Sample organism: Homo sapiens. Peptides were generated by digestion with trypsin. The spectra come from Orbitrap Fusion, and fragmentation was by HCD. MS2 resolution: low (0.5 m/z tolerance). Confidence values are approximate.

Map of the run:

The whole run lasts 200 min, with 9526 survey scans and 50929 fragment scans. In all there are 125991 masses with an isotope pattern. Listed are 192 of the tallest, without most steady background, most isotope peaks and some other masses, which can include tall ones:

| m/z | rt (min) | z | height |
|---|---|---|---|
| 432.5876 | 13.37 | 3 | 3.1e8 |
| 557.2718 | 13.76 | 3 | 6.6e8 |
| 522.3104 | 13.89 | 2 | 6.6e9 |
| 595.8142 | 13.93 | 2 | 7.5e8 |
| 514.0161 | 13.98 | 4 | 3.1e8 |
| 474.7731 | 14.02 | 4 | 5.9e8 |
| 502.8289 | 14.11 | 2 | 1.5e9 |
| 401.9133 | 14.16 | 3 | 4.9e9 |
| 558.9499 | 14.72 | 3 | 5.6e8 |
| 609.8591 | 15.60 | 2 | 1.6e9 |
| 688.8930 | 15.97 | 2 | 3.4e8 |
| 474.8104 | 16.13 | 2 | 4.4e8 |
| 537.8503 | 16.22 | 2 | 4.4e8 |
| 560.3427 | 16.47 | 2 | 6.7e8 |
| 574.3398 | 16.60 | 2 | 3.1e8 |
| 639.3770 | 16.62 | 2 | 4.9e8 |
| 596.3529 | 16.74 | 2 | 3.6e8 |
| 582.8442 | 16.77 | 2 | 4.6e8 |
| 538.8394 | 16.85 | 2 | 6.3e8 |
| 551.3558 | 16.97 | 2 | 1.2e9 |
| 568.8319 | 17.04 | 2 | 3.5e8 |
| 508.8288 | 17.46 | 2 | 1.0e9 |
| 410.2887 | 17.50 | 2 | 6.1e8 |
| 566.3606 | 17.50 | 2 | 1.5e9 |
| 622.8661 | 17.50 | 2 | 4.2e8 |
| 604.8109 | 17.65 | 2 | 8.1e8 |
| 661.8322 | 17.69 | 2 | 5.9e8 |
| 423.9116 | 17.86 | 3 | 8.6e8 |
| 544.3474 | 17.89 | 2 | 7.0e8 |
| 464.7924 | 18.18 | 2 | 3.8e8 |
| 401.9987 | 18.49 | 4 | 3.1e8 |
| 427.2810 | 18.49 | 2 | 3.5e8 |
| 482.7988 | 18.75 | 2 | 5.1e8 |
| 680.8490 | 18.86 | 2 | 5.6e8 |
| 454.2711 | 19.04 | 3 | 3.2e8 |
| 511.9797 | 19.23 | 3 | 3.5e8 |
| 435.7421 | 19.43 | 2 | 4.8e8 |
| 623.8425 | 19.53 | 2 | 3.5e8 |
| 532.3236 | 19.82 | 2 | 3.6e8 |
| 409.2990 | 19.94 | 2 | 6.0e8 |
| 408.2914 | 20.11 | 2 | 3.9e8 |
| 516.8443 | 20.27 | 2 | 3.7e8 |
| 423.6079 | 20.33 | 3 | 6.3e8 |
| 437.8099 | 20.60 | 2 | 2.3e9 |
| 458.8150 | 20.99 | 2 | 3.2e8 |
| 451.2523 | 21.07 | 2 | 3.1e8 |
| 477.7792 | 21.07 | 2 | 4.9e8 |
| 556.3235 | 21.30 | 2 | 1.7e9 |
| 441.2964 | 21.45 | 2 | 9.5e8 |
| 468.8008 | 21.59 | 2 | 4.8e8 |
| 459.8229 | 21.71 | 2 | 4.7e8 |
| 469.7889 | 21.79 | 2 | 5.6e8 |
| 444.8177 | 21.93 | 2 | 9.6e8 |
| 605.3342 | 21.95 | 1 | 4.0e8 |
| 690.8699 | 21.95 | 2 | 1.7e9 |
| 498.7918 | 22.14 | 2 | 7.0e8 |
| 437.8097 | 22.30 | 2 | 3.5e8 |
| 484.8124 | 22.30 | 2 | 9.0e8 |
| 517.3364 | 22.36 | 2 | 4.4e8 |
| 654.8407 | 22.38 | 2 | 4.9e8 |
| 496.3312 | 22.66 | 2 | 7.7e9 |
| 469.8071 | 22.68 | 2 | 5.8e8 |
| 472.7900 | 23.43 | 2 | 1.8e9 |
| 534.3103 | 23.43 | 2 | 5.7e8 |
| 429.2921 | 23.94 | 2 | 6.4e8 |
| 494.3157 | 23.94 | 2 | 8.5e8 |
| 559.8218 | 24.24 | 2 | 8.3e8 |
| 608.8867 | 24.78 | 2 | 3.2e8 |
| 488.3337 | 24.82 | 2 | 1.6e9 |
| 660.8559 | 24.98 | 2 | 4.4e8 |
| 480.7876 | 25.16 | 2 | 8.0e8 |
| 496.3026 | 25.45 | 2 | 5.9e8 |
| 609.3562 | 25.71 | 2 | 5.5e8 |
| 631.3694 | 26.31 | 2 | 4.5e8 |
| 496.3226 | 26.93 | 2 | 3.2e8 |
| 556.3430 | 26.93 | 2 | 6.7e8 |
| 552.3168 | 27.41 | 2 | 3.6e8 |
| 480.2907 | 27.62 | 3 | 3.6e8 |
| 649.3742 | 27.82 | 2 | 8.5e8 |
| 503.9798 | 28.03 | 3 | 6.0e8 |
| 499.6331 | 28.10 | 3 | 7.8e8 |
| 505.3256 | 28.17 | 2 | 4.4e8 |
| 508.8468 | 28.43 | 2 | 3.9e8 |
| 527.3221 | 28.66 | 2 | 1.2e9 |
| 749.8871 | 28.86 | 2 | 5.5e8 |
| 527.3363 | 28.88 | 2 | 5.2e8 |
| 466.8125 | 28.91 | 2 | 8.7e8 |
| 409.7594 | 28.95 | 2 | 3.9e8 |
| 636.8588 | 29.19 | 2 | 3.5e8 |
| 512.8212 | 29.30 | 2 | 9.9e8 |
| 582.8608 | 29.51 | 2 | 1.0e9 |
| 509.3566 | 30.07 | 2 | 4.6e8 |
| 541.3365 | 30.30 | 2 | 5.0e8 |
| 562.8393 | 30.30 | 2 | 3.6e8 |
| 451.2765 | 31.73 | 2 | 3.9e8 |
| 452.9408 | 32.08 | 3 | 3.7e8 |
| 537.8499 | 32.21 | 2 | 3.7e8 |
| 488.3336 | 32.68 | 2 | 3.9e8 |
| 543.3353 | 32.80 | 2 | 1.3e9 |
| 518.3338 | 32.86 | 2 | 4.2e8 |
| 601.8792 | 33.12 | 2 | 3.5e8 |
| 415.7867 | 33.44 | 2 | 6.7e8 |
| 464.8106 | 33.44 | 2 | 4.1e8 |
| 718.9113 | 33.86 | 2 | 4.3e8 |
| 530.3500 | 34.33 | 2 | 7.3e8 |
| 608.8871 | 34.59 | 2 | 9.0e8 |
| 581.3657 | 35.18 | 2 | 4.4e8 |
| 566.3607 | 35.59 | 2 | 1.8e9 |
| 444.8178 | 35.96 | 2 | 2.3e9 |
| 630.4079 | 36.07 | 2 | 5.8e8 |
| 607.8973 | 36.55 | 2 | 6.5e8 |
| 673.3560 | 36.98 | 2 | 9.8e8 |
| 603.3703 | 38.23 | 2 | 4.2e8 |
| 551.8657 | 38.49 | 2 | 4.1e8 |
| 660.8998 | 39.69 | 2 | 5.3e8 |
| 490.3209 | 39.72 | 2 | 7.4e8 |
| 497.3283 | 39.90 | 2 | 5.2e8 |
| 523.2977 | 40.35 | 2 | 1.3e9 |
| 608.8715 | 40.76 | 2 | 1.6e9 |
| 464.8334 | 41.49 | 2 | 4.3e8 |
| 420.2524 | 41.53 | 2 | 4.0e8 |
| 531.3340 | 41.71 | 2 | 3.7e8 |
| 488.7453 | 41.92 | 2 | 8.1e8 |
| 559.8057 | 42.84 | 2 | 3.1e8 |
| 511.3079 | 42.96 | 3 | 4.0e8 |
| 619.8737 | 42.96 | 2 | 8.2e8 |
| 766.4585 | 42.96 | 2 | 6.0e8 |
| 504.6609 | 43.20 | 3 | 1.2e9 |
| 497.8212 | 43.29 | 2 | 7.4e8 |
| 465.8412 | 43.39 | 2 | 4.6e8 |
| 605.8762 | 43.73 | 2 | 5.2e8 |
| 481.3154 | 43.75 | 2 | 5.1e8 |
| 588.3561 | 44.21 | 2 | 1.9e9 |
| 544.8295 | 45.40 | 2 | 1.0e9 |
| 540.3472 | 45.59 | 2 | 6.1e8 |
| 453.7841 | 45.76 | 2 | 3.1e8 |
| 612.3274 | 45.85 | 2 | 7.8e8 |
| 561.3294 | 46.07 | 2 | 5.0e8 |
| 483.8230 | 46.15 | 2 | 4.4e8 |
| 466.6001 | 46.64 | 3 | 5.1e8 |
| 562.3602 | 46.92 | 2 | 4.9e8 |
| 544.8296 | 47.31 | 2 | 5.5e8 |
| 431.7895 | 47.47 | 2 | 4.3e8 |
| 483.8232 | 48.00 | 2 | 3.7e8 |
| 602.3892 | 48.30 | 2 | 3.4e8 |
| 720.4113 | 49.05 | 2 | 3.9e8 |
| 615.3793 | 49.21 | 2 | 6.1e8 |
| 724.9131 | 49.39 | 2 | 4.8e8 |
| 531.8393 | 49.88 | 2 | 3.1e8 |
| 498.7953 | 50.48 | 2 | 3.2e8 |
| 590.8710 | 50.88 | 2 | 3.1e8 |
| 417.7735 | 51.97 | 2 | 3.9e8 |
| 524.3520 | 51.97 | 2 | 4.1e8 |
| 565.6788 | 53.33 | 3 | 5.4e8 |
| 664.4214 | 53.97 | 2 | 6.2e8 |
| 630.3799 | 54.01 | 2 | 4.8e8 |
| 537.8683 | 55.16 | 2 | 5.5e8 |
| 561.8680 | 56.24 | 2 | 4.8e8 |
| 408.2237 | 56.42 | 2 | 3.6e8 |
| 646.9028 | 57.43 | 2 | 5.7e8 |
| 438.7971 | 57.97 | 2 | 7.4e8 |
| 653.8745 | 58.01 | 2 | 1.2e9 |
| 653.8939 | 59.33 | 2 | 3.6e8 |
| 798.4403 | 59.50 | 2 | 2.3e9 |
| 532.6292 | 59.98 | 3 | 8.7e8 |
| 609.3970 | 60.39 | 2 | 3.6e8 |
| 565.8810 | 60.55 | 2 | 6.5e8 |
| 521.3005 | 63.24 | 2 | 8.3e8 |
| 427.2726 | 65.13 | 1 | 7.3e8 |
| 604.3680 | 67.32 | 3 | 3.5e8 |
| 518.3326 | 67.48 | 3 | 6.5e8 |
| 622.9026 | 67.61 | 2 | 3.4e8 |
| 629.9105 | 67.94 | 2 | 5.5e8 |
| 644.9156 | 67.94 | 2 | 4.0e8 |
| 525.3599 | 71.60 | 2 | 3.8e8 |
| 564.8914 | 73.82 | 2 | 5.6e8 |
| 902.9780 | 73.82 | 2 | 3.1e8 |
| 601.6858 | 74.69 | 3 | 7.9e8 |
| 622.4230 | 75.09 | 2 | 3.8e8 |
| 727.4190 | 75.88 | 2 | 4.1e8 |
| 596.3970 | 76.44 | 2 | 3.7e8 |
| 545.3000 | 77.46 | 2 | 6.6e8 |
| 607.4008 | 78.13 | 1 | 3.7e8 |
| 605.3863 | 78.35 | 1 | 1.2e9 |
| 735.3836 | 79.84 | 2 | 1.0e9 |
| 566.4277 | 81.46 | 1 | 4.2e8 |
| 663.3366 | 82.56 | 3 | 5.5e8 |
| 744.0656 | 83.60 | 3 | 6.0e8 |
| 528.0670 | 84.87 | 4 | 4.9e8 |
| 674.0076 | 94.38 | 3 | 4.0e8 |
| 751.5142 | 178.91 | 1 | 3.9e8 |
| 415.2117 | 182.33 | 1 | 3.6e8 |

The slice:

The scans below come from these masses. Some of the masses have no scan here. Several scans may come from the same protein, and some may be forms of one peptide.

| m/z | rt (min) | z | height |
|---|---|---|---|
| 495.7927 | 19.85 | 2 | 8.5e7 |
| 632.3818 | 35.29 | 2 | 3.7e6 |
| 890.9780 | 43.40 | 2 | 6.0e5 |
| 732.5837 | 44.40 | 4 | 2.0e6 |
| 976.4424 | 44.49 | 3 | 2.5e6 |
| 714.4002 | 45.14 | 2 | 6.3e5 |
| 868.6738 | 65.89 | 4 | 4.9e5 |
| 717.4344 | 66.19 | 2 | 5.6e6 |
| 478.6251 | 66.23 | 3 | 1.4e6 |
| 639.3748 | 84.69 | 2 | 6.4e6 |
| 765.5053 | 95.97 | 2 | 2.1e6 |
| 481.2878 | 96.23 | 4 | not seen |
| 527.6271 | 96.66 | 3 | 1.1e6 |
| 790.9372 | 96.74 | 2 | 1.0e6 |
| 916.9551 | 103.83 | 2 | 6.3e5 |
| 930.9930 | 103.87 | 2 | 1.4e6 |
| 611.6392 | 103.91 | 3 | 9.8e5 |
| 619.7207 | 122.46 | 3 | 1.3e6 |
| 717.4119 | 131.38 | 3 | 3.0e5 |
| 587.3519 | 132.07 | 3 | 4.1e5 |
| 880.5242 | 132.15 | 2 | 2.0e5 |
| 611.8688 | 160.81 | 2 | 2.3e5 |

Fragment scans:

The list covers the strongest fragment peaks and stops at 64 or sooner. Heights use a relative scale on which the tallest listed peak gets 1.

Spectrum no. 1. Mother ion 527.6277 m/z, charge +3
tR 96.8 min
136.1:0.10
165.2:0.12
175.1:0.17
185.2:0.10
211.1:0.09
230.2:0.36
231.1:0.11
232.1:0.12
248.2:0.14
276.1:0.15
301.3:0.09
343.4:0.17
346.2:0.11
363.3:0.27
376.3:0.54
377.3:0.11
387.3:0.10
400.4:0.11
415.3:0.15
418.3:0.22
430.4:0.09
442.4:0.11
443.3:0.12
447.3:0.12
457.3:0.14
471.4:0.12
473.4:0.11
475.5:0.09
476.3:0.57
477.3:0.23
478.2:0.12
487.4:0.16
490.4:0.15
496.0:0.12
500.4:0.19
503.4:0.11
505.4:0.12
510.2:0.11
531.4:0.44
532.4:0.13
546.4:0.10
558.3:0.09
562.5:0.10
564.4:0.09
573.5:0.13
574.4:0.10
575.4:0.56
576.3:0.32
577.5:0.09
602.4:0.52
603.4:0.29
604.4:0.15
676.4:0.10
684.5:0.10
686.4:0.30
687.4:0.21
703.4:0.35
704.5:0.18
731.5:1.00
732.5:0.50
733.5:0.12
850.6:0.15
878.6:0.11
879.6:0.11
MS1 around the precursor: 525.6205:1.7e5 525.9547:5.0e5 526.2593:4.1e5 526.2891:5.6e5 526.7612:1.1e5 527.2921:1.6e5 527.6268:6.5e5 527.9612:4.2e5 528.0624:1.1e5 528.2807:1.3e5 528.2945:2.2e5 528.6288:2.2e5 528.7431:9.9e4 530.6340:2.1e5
Proposed peptide: (+229.16)-STLAEFQVIMGR [near certain]
Identified fragments:
* 175.1 = y1
* 232.1 = y2
* 346.2 = y3-NH3
* 363.3 = y3
* 418.3 = b2
* 476.3 = y4
* 477.3 = y4 13C
* 490.4 = y8^2
* 503.4 = a3
* 531.4 = b3
* 532.4 = b3 13C
* 558.3 = y5-NH3
* 575.4 = y5
* 602.4 = b4
* 703.4 = y6
* 704.5 = y6 13C
* 731.5 = b5
* 732.5 = b5 13C
* 850.6 = y7
* 878.6 = b6

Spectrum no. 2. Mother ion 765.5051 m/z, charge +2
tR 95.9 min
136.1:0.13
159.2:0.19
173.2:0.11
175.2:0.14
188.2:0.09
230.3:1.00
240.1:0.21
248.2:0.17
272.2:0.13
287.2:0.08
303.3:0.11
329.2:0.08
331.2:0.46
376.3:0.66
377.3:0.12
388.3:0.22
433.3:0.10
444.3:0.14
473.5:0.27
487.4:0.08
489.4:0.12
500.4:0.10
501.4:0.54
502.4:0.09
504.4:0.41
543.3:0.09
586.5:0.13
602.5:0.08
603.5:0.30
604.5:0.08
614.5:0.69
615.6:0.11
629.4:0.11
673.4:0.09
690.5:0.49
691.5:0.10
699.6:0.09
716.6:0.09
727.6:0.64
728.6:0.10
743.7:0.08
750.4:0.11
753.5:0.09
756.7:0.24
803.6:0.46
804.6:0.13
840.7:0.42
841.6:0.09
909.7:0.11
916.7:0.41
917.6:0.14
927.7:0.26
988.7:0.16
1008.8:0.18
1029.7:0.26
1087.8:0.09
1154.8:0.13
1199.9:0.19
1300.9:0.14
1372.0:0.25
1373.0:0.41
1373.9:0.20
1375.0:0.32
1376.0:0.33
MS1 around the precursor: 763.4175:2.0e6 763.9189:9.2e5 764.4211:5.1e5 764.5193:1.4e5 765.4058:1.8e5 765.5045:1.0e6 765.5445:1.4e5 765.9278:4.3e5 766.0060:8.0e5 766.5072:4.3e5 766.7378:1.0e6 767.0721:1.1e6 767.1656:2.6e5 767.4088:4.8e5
Proposed peptide: (+229.16)-TGLLLLSVQK(+229.16) [near certain]
Identified fragments:
* 303.3 = a1
* 331.2 = b1
* 376.3 = y1
* 377.3 = y1 13C
* 388.3 = b2
* 473.5 = a3
* 487.4 = y2-NH3
* 501.4 = b3
* 502.4 = b3 13C
* 504.4 = y2
* 586.5 = a4 or y3-NH3
* 603.5 = y3
* 604.5 = y3 13C
* 614.5 = b4
* 615.6 = b4 13C
* 673.4 = y4-NH3
* 690.5 = y4
* 691.5 = y4 13C
* 699.6 = a5
* 727.6 = b5
* 728.6 = b5 13C
* 756.7 = p-H2O^2
* 803.6 = y5
* 804.6 = y5 13C
* 840.7 = b6
* 841.6 = b6 13C
* 909.7 = b7-H2O
* 916.7 = y6
* 917.6 = y6 13C
* 927.7 = b7
* 1008.8 = b8-H2O
* 1029.7 = y7
* 1154.8 = b9
* 1199.9 = y9

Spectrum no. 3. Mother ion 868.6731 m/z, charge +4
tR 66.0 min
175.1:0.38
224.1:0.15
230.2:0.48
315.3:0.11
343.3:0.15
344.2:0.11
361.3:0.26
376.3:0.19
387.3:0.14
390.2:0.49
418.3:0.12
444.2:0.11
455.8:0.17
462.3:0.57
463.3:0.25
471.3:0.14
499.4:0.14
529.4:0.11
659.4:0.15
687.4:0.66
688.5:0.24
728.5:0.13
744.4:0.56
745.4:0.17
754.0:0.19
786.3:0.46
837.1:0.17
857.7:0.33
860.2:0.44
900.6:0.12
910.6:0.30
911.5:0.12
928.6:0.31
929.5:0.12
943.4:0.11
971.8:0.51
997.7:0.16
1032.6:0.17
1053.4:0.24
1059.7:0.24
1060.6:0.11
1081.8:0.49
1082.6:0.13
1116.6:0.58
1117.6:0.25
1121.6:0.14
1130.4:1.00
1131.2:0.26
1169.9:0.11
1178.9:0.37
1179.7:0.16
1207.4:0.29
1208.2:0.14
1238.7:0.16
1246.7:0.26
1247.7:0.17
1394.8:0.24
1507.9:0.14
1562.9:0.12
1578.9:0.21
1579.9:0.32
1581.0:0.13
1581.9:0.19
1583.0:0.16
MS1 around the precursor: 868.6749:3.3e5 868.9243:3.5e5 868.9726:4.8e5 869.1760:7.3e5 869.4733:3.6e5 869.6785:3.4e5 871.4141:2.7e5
Proposed peptide: (+229.16)-MTPQGPSMGPPGYGGNPSVR(+28.03)PGLAQSGMDQSR [likely]
Identified fragments:
* 175.1 = y1
* 361.3 = b1
* 390.2 = y3
* 444.2 = b2-H2O
* 462.3 = b2
* 659.4 = a4
* 687.4 = b4
* 688.5 = b4 13C
* 744.4 = b5
* 745.4 = b5 13C
* 754.0 = y22^3
* 786.3 = y23^3
* 857.7 = y16^2
* 910.6 = b7-H2O
* 928.6 = b7 or b17^2
* 943.4 = y18^2
* 1053.4 = y20^2
* 1059.7 = b8
* 1060.6 = b8 13C
* 1081.8 = y21^2
* 1116.6 = b9
* 1117.6 = b9 13C
* 1130.4 = y22^2
* 1178.9 = y23^2
* 1207.4 = y24^2
* 1246.7 = y12
* 1247.7 = y12 13C

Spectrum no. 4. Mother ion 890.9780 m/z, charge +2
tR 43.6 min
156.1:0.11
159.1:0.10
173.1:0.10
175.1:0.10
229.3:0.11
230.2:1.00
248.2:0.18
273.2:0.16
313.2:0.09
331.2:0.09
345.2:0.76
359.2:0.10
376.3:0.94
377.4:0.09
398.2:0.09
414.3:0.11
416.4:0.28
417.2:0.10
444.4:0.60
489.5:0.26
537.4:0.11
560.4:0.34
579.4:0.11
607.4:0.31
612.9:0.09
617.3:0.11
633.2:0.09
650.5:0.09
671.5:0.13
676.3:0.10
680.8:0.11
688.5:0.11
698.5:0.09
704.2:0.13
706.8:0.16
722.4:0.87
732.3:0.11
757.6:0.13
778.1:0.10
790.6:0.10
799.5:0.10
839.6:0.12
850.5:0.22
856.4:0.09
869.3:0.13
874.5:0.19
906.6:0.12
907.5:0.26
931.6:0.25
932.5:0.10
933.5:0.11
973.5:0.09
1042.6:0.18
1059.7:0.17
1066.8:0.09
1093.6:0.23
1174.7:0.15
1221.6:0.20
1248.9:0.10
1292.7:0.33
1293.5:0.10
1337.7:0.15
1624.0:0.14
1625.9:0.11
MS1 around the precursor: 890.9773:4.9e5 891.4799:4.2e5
Proposed peptide: (+229.16)-DVYDQGGEQAIK(+229.16) [near certain]
Identified fragments:
* 345.2 = b1
* 376.3 = y1
* 377.4 = y1 13C
* 416.4 = a2
* 444.4 = b2
* 489.5 = y2
* 560.4 = y3
* 579.4 = a3
* 607.4 = b3
* 671.5 = y4-NH3
* 688.5 = y4
* 722.4 = b4
* 799.5 = y5-H2O
* 850.5 = b5
* 874.5 = y6
* 907.5 = b6
* 931.6 = y7
* 932.5 = y7 13C
* 1042.6 = y8-NH3
* 1059.7 = y8
* 1093.6 = b8
* 1174.7 = y9
* 1221.6 = b9
* 1292.7 = b10
* 1337.7 = y10

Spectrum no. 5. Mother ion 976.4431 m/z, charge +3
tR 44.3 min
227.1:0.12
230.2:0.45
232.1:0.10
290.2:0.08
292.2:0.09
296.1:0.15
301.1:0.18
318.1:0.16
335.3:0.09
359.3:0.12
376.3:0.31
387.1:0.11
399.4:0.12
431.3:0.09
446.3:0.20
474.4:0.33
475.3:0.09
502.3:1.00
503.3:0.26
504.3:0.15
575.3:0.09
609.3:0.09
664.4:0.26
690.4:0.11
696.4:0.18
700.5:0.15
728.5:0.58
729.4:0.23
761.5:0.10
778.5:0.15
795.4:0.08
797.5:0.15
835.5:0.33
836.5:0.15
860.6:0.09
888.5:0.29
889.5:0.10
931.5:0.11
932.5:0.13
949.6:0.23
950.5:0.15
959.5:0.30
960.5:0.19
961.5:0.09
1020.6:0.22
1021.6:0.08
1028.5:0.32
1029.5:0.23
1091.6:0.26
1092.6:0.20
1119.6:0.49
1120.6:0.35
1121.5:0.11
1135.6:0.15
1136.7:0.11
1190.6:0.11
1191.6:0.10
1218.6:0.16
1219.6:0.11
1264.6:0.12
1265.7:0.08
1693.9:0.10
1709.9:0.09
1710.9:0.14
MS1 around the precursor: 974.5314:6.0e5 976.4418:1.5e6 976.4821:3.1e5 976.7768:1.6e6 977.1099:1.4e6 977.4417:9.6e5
Proposed peptide: (+229.16)-SGGAPEC(+57.02)AC(+57.02)VPGYQEDANGNC(+57.02)QK(+229.16) [near certain]
Identified fragments:
* 359.3 = y1-NH3
* 376.3 = y1
* 431.3 = b3
* 474.4 = a4
* 502.3 = b4
* 503.3 = b4 13C
* 664.4 = y3
* 700.5 = a6
* 728.5 = b6
* 729.4 = b6 13C
* 761.5 = y4-NH3
* 778.5 = y4
* 835.5 = y5
* 836.5 = y5 13C
* 888.5 = b7
* 889.5 = b7 13C
* 931.5 = y6-H2O or a8
* 932.5 = y6-NH3
* 949.6 = y6
* 950.5 = y6 13C
* 959.5 = b8
* 960.5 = b8 13C
* 1020.6 = y7
* 1021.6 = y7 13C
* 1091.6 = a9 or y17-H2O^2
* 1119.6 = b9
* 1120.6 = b9 13C
* 1135.6 = y8
* 1136.7 = y8 13C
* 1190.6 = a10
* 1218.6 = b10
* 1219.6 = b10 13C
* 1264.6 = y9
* 1265.7 = y9 13C
* 1709.9 = y13

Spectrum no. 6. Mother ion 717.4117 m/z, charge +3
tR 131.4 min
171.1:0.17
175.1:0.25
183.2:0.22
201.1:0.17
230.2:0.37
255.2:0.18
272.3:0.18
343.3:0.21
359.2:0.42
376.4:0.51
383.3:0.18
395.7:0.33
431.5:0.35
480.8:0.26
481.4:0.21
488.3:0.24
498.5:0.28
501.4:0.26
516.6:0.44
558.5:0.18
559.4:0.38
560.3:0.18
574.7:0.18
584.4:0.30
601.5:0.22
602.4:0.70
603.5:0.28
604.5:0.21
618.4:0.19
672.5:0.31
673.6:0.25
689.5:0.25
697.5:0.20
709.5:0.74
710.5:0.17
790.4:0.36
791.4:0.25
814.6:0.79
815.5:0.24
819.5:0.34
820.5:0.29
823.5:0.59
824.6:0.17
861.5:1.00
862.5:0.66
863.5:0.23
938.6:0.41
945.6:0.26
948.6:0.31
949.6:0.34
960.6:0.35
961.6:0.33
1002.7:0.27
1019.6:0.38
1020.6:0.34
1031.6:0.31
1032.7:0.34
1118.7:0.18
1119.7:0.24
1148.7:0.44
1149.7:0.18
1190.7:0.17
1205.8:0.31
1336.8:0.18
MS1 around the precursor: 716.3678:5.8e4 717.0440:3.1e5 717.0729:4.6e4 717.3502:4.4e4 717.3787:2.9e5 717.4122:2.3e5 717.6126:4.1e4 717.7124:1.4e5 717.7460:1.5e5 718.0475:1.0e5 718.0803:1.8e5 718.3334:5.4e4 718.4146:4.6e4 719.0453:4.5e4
Proposed peptide: (+229.16)-SALTLVMGPLDNPNPILR [near certain]
Identified fragments:
* 175.1 = y1
* 201.1 = y3^2
* 383.3 = y3-H2O
* 498.5 = y4
* 501.4 = b3
* 584.4 = b4-H2O
* 602.4 = b4
* 697.5 = b5-H2O
* 709.5 = y6
* 710.5 = y6 13C
* 814.6 = b6
* 815.5 = b6 13C
* 823.5 = y7
* 824.6 = y7 13C
* 938.6 = y8
* 945.6 = b7
* 1002.7 = b8
* 1148.7 = y10
* 1149.7 = y10 13C
* 1205.8 = y11
* 1336.8 = y12

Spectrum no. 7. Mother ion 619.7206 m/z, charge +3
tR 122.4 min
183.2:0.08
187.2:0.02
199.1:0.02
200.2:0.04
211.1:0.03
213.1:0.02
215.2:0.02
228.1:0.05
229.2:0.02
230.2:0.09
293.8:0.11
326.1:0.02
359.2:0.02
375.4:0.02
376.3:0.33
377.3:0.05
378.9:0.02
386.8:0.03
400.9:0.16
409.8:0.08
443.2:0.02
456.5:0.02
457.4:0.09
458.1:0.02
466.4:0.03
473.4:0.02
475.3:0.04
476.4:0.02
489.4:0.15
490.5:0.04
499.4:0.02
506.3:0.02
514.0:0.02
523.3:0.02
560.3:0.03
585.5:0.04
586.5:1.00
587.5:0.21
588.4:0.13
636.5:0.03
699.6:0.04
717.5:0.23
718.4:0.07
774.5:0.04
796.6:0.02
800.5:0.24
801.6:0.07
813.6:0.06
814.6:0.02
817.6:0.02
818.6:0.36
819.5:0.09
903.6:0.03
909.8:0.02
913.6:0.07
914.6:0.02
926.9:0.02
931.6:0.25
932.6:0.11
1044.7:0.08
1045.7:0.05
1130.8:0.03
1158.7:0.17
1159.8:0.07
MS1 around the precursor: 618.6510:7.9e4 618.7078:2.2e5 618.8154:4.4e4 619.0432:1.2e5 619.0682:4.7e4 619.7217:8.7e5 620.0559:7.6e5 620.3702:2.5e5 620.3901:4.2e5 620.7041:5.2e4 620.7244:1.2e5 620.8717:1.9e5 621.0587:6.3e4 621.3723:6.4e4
Proposed peptide: (+229.16)-TSGLETLLNIPIK(+229.16) [near certain]
Identified fragments:
* 293.8 = y3^2
* 376.3 = y1
* 377.3 = y1 13C
* 400.9 = b6-H2O^2
* 409.8 = b6^2
* 457.4 = b3-H2O or b7-H2O^2
* 466.4 = b7^2
* 475.3 = b3
* 476.4 = b3 13C
* 489.4 = y2
* 490.5 = y2 13C
* 514.0 = b8-H2O^2
* 586.5 = y3
* 587.5 = y3 13C
* 636.5 = b10^2
* 699.6 = y4
* 717.5 = b5
* 718.4 = b5 13C
* 796.6 = y5-NH3
* 800.5 = b6-H2O
* 801.6 = b6-H2O 13C
* 813.6 = y5
* 814.6 = y5 13C
* 818.6 = b6
* 819.5 = b6 13C
* 913.6 = b7-H2O
* 914.6 = b7-H2O 13C
* 931.6 = b7
* 932.6 = b7 13C
* 1044.7 = b8
* 1045.7 = b8 13C
* 1158.7 = b9
* 1159.8 = b9 13C

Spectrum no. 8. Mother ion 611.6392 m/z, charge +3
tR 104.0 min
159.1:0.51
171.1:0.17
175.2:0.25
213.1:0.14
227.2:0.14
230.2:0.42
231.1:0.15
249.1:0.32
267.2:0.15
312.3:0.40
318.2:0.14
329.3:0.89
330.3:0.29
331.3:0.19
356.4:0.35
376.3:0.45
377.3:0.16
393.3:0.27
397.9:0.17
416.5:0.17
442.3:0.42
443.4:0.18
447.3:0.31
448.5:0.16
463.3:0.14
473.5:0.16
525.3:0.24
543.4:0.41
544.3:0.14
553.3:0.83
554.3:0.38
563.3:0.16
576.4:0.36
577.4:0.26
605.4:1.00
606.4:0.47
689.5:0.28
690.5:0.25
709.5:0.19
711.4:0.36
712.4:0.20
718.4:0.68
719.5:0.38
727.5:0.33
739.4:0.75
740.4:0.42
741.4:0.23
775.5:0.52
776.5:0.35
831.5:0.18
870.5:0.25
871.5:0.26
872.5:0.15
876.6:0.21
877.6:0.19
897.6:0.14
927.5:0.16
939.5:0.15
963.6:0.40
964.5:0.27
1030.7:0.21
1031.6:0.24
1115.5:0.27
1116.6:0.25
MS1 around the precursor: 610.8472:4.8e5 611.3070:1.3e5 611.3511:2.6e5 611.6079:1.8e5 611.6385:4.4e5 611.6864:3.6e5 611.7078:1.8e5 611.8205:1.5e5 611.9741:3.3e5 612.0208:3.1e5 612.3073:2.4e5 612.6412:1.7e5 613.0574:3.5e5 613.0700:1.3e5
Proposed peptide: (+229.16)-YC(+57.02)WMSTGLYIPGR [near certain]
Identified fragments:
* 159.1 = imm(W)
* 175.2 = y1
* 329.3 = y3
* 393.3 = b1
* 442.3 = y4
* 473.5 = y9-H2O^2
* 525.3 = a2
* 553.3 = b2
* 554.3 = b2 13C
* 605.4 = y5
* 606.4 = y5 13C
* 711.4 = a3
* 718.4 = y6
* 719.5 = y6 13C
* 739.4 = b3
* 740.4 = b3 13C
* 775.5 = y7
* 870.5 = b4
* 876.6 = y8
* 939.5 = b5-H2O
* 963.6 = y9
* 964.5 = y9 13C
* 1115.5 = b7

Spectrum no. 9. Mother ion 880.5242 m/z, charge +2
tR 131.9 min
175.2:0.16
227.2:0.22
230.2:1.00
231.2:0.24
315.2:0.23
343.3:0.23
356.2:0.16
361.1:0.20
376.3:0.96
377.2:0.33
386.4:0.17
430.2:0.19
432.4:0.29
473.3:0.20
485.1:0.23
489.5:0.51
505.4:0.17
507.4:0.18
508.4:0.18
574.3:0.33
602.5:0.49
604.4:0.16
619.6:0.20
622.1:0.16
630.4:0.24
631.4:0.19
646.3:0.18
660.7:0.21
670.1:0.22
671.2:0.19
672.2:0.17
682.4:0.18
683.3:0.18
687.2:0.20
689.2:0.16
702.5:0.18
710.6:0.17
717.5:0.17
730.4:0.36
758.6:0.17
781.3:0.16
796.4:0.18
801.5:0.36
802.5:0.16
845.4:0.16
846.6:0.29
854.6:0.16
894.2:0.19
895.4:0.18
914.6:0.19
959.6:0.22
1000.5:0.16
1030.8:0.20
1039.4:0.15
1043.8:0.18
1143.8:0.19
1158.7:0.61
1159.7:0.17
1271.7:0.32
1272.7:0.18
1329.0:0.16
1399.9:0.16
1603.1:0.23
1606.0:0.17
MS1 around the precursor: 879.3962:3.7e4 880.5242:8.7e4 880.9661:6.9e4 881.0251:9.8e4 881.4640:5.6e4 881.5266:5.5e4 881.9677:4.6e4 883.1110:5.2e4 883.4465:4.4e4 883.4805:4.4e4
Proposed peptide: (+229.16)-MAGLQALEDIIK(+229.16) [near certain]
Identified fragments:
* 361.1 = b1
* 376.3 = y1
* 377.2 = y1 13C
* 432.4 = b2
* 489.5 = y2
* 602.5 = y3
* 702.5 = a5
* 717.5 = y4
* 730.4 = b5
* 801.5 = b6
* 802.5 = b6 13C
* 846.6 = y5
* 914.6 = b7
* 959.6 = y6
* 1030.8 = y7
* 1043.8 = b8
* 1158.7 = y8 or b9
* 1271.7 = b10 or y9
* 1329.0 = y10
* 1399.9 = y11

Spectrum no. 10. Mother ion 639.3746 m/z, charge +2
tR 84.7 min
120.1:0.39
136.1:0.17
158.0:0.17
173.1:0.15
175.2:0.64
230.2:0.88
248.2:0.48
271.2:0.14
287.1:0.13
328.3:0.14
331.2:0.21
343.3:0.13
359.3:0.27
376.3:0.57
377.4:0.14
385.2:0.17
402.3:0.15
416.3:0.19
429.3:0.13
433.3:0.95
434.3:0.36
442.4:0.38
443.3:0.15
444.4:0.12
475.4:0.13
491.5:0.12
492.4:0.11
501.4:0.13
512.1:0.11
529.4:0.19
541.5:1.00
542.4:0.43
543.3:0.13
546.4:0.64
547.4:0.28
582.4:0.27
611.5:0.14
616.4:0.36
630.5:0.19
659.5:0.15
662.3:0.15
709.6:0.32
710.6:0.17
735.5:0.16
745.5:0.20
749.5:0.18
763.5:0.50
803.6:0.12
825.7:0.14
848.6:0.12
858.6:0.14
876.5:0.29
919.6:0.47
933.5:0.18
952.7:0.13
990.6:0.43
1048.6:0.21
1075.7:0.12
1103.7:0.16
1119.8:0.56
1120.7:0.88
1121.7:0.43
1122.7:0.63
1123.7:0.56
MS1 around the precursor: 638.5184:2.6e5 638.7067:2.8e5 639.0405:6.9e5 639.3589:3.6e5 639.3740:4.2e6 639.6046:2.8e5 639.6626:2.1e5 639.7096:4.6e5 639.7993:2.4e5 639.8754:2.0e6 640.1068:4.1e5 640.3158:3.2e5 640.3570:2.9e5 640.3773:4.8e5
Proposed peptide: (+229.16)-EGLSFLGGLR [near certain]
Identified fragments:
* 120.1 = imm(F)
* 175.2 = y1
* 271.2 = y2-NH3
* 328.3 = y3-NH3
* 331.2 = a1
* 359.3 = b1
* 402.3 = y4
* 416.3 = b2
* 501.4 = a3
* 529.4 = b3
* 616.4 = b4
* 630.5 = p-H2O^2
* 662.3 = y6
* 735.5 = a5
* 745.5 = b5-H2O
* 749.5 = y7
* 763.5 = b5
* 848.6 = a6
* 858.6 = b6-H2O
* 876.5 = b6
* 919.6 = y9
* 933.5 = b7
* 990.6 = b8
* 1075.7 = a9
* 1103.7 = b9

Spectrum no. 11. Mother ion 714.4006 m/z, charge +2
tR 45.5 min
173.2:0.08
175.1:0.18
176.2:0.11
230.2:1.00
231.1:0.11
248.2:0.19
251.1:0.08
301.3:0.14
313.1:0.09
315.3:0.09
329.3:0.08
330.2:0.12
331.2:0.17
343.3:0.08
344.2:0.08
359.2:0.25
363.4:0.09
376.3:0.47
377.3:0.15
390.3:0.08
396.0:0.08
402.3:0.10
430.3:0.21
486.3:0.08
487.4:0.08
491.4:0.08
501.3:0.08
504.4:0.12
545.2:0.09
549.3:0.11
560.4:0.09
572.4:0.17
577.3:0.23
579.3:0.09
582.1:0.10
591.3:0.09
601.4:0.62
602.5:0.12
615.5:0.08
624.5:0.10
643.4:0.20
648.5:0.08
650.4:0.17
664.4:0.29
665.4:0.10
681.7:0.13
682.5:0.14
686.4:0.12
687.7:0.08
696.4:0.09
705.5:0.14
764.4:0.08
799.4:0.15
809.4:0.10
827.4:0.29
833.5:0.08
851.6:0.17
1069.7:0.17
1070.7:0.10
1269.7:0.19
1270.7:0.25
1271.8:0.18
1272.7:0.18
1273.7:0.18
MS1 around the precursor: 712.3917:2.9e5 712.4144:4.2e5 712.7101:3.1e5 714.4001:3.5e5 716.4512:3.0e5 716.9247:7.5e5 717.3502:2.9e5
Proposed peptide: (+229.16)-EAFSYPQK(+229.16) [near certain]
Identified fragments:
* 331.2 = a1
* 359.2 = b1
* 376.3 = y1
* 377.3 = y1 13C
* 402.3 = a2
* 430.3 = b2
* 486.3 = y2-H2O
* 504.4 = y2
* 549.3 = a3
* 577.3 = b3
* 601.4 = y3
* 602.5 = y3 13C
* 664.4 = b4
* 665.4 = b4 13C
* 705.5 = p-H2O^2
* 764.4 = y4
* 809.4 = b5-H2O
* 827.4 = b5
* 833.5 = y5-H2O
* 851.6 = y5
* 1069.7 = y7
* 1070.7 = y7 13C

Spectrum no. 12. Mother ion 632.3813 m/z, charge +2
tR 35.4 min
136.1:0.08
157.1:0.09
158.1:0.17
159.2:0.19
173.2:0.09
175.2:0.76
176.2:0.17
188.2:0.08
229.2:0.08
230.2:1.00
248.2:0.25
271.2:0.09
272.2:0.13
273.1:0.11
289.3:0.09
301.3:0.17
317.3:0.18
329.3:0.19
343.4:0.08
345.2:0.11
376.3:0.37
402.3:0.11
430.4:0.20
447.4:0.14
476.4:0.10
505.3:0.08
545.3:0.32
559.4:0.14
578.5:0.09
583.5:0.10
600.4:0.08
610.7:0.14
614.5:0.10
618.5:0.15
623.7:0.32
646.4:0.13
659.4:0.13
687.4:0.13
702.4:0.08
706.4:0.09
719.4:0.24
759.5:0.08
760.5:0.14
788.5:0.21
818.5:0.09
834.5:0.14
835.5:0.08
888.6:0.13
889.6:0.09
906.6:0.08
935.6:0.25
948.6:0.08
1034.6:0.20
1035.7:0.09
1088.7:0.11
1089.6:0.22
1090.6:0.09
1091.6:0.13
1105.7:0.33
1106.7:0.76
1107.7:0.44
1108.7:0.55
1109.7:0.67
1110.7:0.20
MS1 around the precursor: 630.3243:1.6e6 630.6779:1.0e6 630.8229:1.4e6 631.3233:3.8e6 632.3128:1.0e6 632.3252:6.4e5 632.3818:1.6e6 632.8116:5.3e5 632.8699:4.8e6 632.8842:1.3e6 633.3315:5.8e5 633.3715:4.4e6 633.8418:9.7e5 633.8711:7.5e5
Proposed peptide: (+229.16)-VTESEIK(+229.16) [toss-up]; (+229.16)-LDSTLEK(+229.16) [long shot]; (+229.16)-SLSEEIK(+229.16) [long shot]
The evidence is split between these peptides.
Identified fragments, taking the likeliest candidate:
* 301.3 = a1
* 329.3 = b1
* 376.3 = y1
* 402.3 = a2
* 430.4 = b2
* 559.4 = b3
* 600.4 = y3-H2O
* 618.5 = y3
* 623.7 = p-H2O^2
* 646.4 = b4
* 834.5 = y5
* 835.5 = y5 13C
* 888.6 = b6
* 889.6 = b6 13C
* 935.6 = y6

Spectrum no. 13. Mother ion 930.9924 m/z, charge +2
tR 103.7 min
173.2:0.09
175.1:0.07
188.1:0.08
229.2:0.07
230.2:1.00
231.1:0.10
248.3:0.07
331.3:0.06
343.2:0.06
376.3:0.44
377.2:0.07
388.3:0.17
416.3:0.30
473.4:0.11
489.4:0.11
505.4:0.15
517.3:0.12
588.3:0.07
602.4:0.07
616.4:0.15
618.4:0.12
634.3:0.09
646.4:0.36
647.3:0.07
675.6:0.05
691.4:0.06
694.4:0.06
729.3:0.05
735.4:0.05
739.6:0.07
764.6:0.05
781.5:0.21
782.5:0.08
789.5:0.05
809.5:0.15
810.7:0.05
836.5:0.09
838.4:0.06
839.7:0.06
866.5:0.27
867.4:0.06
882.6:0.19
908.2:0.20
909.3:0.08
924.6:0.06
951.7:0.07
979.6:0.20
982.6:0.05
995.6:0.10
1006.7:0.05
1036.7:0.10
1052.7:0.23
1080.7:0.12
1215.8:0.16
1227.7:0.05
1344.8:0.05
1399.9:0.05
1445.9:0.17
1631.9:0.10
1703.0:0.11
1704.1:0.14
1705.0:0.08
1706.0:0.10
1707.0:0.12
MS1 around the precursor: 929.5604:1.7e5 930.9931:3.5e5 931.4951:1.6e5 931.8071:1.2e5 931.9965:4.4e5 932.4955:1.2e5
Proposed peptide: (+229.16)-WTEYGLTFT(+27.99)EK(+229.16) [very likely]
Identified fragments:
* 376.3 = y1
* 377.2 = y1 13C
* 388.3 = a1
* 416.3 = b1
* 489.4 = a2
* 505.4 = y2
* 517.3 = b2
* 616.4 = y3-H2O
* 618.4 = a3
* 634.3 = y3
* 646.4 = b3
* 647.3 = b3 13C
* 781.5 = y4
* 782.5 = y4 13C
* 809.5 = b4
* 810.7 = b4 13C
* 866.5 = b5
* 867.4 = b5 13C
* 882.6 = y5
* 951.7 = a6
* 979.6 = b6
* 995.6 = y6
* 1052.7 = y7
* 1080.7 = b7
* 1215.8 = y8
* 1227.7 = b8
* 1344.8 = y9
* 1445.9 = y10

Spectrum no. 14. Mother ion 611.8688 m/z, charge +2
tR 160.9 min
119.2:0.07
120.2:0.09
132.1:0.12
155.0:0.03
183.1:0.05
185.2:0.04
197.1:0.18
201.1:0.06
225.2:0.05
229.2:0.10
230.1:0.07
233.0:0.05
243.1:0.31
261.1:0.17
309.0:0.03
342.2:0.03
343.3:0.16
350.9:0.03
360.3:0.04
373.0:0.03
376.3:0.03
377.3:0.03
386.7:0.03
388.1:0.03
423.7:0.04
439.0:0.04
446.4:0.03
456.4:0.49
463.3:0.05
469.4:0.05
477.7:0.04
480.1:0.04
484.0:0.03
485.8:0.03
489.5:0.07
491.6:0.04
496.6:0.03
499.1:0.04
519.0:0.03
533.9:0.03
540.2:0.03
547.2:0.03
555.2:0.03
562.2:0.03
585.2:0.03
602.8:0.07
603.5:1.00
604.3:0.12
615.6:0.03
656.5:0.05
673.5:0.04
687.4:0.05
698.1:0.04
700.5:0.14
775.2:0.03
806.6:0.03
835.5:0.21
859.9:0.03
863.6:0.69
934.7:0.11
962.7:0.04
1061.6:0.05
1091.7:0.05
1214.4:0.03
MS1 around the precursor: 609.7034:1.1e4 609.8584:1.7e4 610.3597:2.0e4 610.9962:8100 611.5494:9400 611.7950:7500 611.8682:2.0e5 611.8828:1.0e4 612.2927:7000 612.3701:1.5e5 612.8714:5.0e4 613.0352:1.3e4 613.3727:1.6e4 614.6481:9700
Proposed peptide: (+229.16)-LIFPYVEL [near certain]
Identified fragments:
* 120.2 = imm(F)
* 132.1 = y1
* 243.1 = y2-H2O
* 261.1 = y2
* 342.2 = y3-H2O
* 343.3 = b1
* 360.3 = y3
* 456.4 = b2
* 602.8 = p-H2O^2
* 603.5 = b3
* 700.5 = b4
* 835.5 = a5
* 863.6 = b5
* 934.7 = a6
* 962.7 = b6
* 1091.7 = b7

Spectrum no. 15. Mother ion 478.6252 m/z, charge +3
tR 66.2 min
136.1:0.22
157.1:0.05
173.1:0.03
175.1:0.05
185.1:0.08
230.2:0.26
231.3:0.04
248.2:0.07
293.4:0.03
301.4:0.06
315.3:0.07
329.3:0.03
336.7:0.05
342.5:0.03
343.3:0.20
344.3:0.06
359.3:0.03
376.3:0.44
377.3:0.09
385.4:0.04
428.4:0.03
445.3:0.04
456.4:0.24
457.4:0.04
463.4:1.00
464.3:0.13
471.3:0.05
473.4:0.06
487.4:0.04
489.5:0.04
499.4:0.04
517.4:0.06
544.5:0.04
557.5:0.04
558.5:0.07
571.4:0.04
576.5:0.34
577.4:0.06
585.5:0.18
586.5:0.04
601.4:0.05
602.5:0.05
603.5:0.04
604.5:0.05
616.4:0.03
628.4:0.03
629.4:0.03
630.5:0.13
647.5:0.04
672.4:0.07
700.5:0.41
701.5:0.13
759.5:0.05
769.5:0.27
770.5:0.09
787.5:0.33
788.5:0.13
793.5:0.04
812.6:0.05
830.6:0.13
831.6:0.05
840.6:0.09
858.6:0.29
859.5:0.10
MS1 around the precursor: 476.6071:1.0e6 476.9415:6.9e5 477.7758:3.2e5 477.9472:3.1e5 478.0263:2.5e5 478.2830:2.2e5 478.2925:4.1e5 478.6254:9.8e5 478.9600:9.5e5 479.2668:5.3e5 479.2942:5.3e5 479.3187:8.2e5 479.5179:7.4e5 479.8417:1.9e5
Proposed peptide: (+229.16)-LLEDSALSK(+229.16) [near certain]
Identified fragments:
* 343.3 = b1
* 376.3 = y1
* 377.3 = y1 13C
* 445.3 = y2-H2O
* 456.4 = b2
* 457.4 = b2 13C
* 463.4 = y2
* 464.3 = y2 13C
* 557.5 = a3
* 558.5 = y3-H2O
* 576.5 = y3
* 577.4 = y3 13C
* 585.5 = b3
* 586.5 = b3 13C
* 630.5 = y4-NH3
* 647.5 = y4
* 700.5 = b4
* 701.5 = b4 13C
* 769.5 = b5-H2O
* 770.5 = b5-H2O 13C
* 787.5 = b5
* 788.5 = b5 13C
* 830.6 = a6
* 840.6 = b6-H2O
* 858.6 = b6
* 859.5 = b6 13C

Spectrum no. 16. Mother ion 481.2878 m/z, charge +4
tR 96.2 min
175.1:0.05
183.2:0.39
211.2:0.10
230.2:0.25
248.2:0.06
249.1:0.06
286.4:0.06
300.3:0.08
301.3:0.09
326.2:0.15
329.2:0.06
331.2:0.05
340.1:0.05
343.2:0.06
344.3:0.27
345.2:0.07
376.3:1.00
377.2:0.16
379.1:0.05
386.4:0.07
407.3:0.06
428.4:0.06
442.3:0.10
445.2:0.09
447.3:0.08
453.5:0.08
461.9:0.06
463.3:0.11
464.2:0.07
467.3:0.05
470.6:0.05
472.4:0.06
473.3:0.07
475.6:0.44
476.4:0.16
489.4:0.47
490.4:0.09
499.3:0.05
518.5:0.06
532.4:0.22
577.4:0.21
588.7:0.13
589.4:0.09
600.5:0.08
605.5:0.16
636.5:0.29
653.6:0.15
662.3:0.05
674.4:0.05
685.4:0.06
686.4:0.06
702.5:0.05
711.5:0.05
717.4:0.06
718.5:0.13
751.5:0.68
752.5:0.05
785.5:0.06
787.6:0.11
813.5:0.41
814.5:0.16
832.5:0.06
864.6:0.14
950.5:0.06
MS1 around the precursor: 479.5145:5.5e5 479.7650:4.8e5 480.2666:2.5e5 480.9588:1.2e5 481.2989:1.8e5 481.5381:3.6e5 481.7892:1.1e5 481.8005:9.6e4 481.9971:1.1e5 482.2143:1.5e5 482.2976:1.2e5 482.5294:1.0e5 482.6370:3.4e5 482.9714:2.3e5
Proposed peptide: (+229.16)-NMPLQHLLEQIK(+229.16) [near certain]
Identified fragments:
* 344.3 = b1
* 376.3 = y1
* 377.2 = y1 13C
* 447.3 = a2
* 472.4 = y2-NH3
* 475.6 = b6^2
* 489.4 = y2
* 490.4 = y2 13C
* 532.4 = b7^2
* 588.7 = b8^2
* 600.5 = y3-NH3
* 653.6 = b9^2
* 685.4 = b4
* 717.4 = b10^2
* 785.5 = a5
* 813.5 = b5
* 814.5 = b5 13C
* 950.5 = b6

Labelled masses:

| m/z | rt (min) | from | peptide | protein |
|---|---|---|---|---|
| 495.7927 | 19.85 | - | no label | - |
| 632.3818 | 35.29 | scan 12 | (+229.16)-VTESEIK(+229.16) (only a guess) | - |
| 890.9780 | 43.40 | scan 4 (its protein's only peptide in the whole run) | (+229.16)-DVYDQGGEQAIK(+229.16) | DNAJA4 (rests on one peptide) |
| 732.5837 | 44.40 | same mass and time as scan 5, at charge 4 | (+229.16)-SGGAPEC(+57.02)AC(+57.02)VPGYQEDANGNC(+57.02)QK(+229.16) | MUC13 |
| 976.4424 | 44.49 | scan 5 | (+229.16)-SGGAPEC(+57.02)AC(+57.02)VPGYQEDANGNC(+57.02)QK(+229.16) | MUC13 |
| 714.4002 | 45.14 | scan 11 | (+229.16)-EAFSYPQK(+229.16) | TRAPPC8 |
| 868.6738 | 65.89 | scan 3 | (+229.16)-MTPQGPSMGPPGYGGNPSVR(+28.03)PGLAQSGMDQSR (uncertain) | SMARCD1, if the peptide is right |
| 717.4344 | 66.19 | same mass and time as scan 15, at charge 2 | (+229.16)-LLEDSALSK(+229.16) | SMARCD1 |
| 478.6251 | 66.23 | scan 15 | (+229.16)-LLEDSALSK(+229.16) | SMARCD1 |
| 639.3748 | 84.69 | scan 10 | (+229.16)-EGLSFLGGLR | RAB11FIP1 |
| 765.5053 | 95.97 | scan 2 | (+229.16)-TGLLLLSVQK(+229.16) | DSP |
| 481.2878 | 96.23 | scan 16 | (+229.16)-NMPLQHLLEQIK(+229.16) | DSP |
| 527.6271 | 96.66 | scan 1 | (+229.16)-STLAEFQVIMGR | TCAF1 |
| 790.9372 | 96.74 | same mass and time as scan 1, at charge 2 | (+229.16)-STLAEFQVIMGR | TCAF1 |
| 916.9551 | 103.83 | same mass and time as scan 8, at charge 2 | (+229.16)-YC(+57.02)WMSTGLYIPGR | TCAF1 |
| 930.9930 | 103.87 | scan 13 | (+229.16)-WTEYGLTFT(+27.99)EK(+229.16) | VDAC1 |
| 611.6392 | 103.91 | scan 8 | (+229.16)-YC(+57.02)WMSTGLYIPGR | TCAF1 |
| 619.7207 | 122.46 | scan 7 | (+229.16)-TSGLETLLNIPIK(+229.16) | DSP |
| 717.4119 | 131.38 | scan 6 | (+229.16)-SALTLVMGPLDNPNPILR | HEATR5B |
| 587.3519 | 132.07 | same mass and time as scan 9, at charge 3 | (+229.16)-MAGLQALEDIIK(+229.16) | HEATR5B |
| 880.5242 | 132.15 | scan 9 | (+229.16)-MAGLQALEDIIK(+229.16) | HEATR5B |
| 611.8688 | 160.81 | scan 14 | (+229.16)-LIFPYVEL | IDH1 |

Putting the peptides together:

- Scans 1 and 8: 2 peptides of TRPM8 channel-associated factor 1 (TCAF1, Q9Y4C2). These scans cover residues 416-427 and 542-554 of its 921 residues.
- Scans 2, 7 and 16: 3 peptides of Desmoplakin (DSP, P15924). These scans cover residues 408-419, 969-981 and 2196-2205 of its 2871 residues.
- Scans 6 and 9: 2 peptides of HEAT repeat-containing protein 5B (HEATR5B, Q9P2D3). These scans cover residues 852-869 and 1312-1323 of its 2071 residues.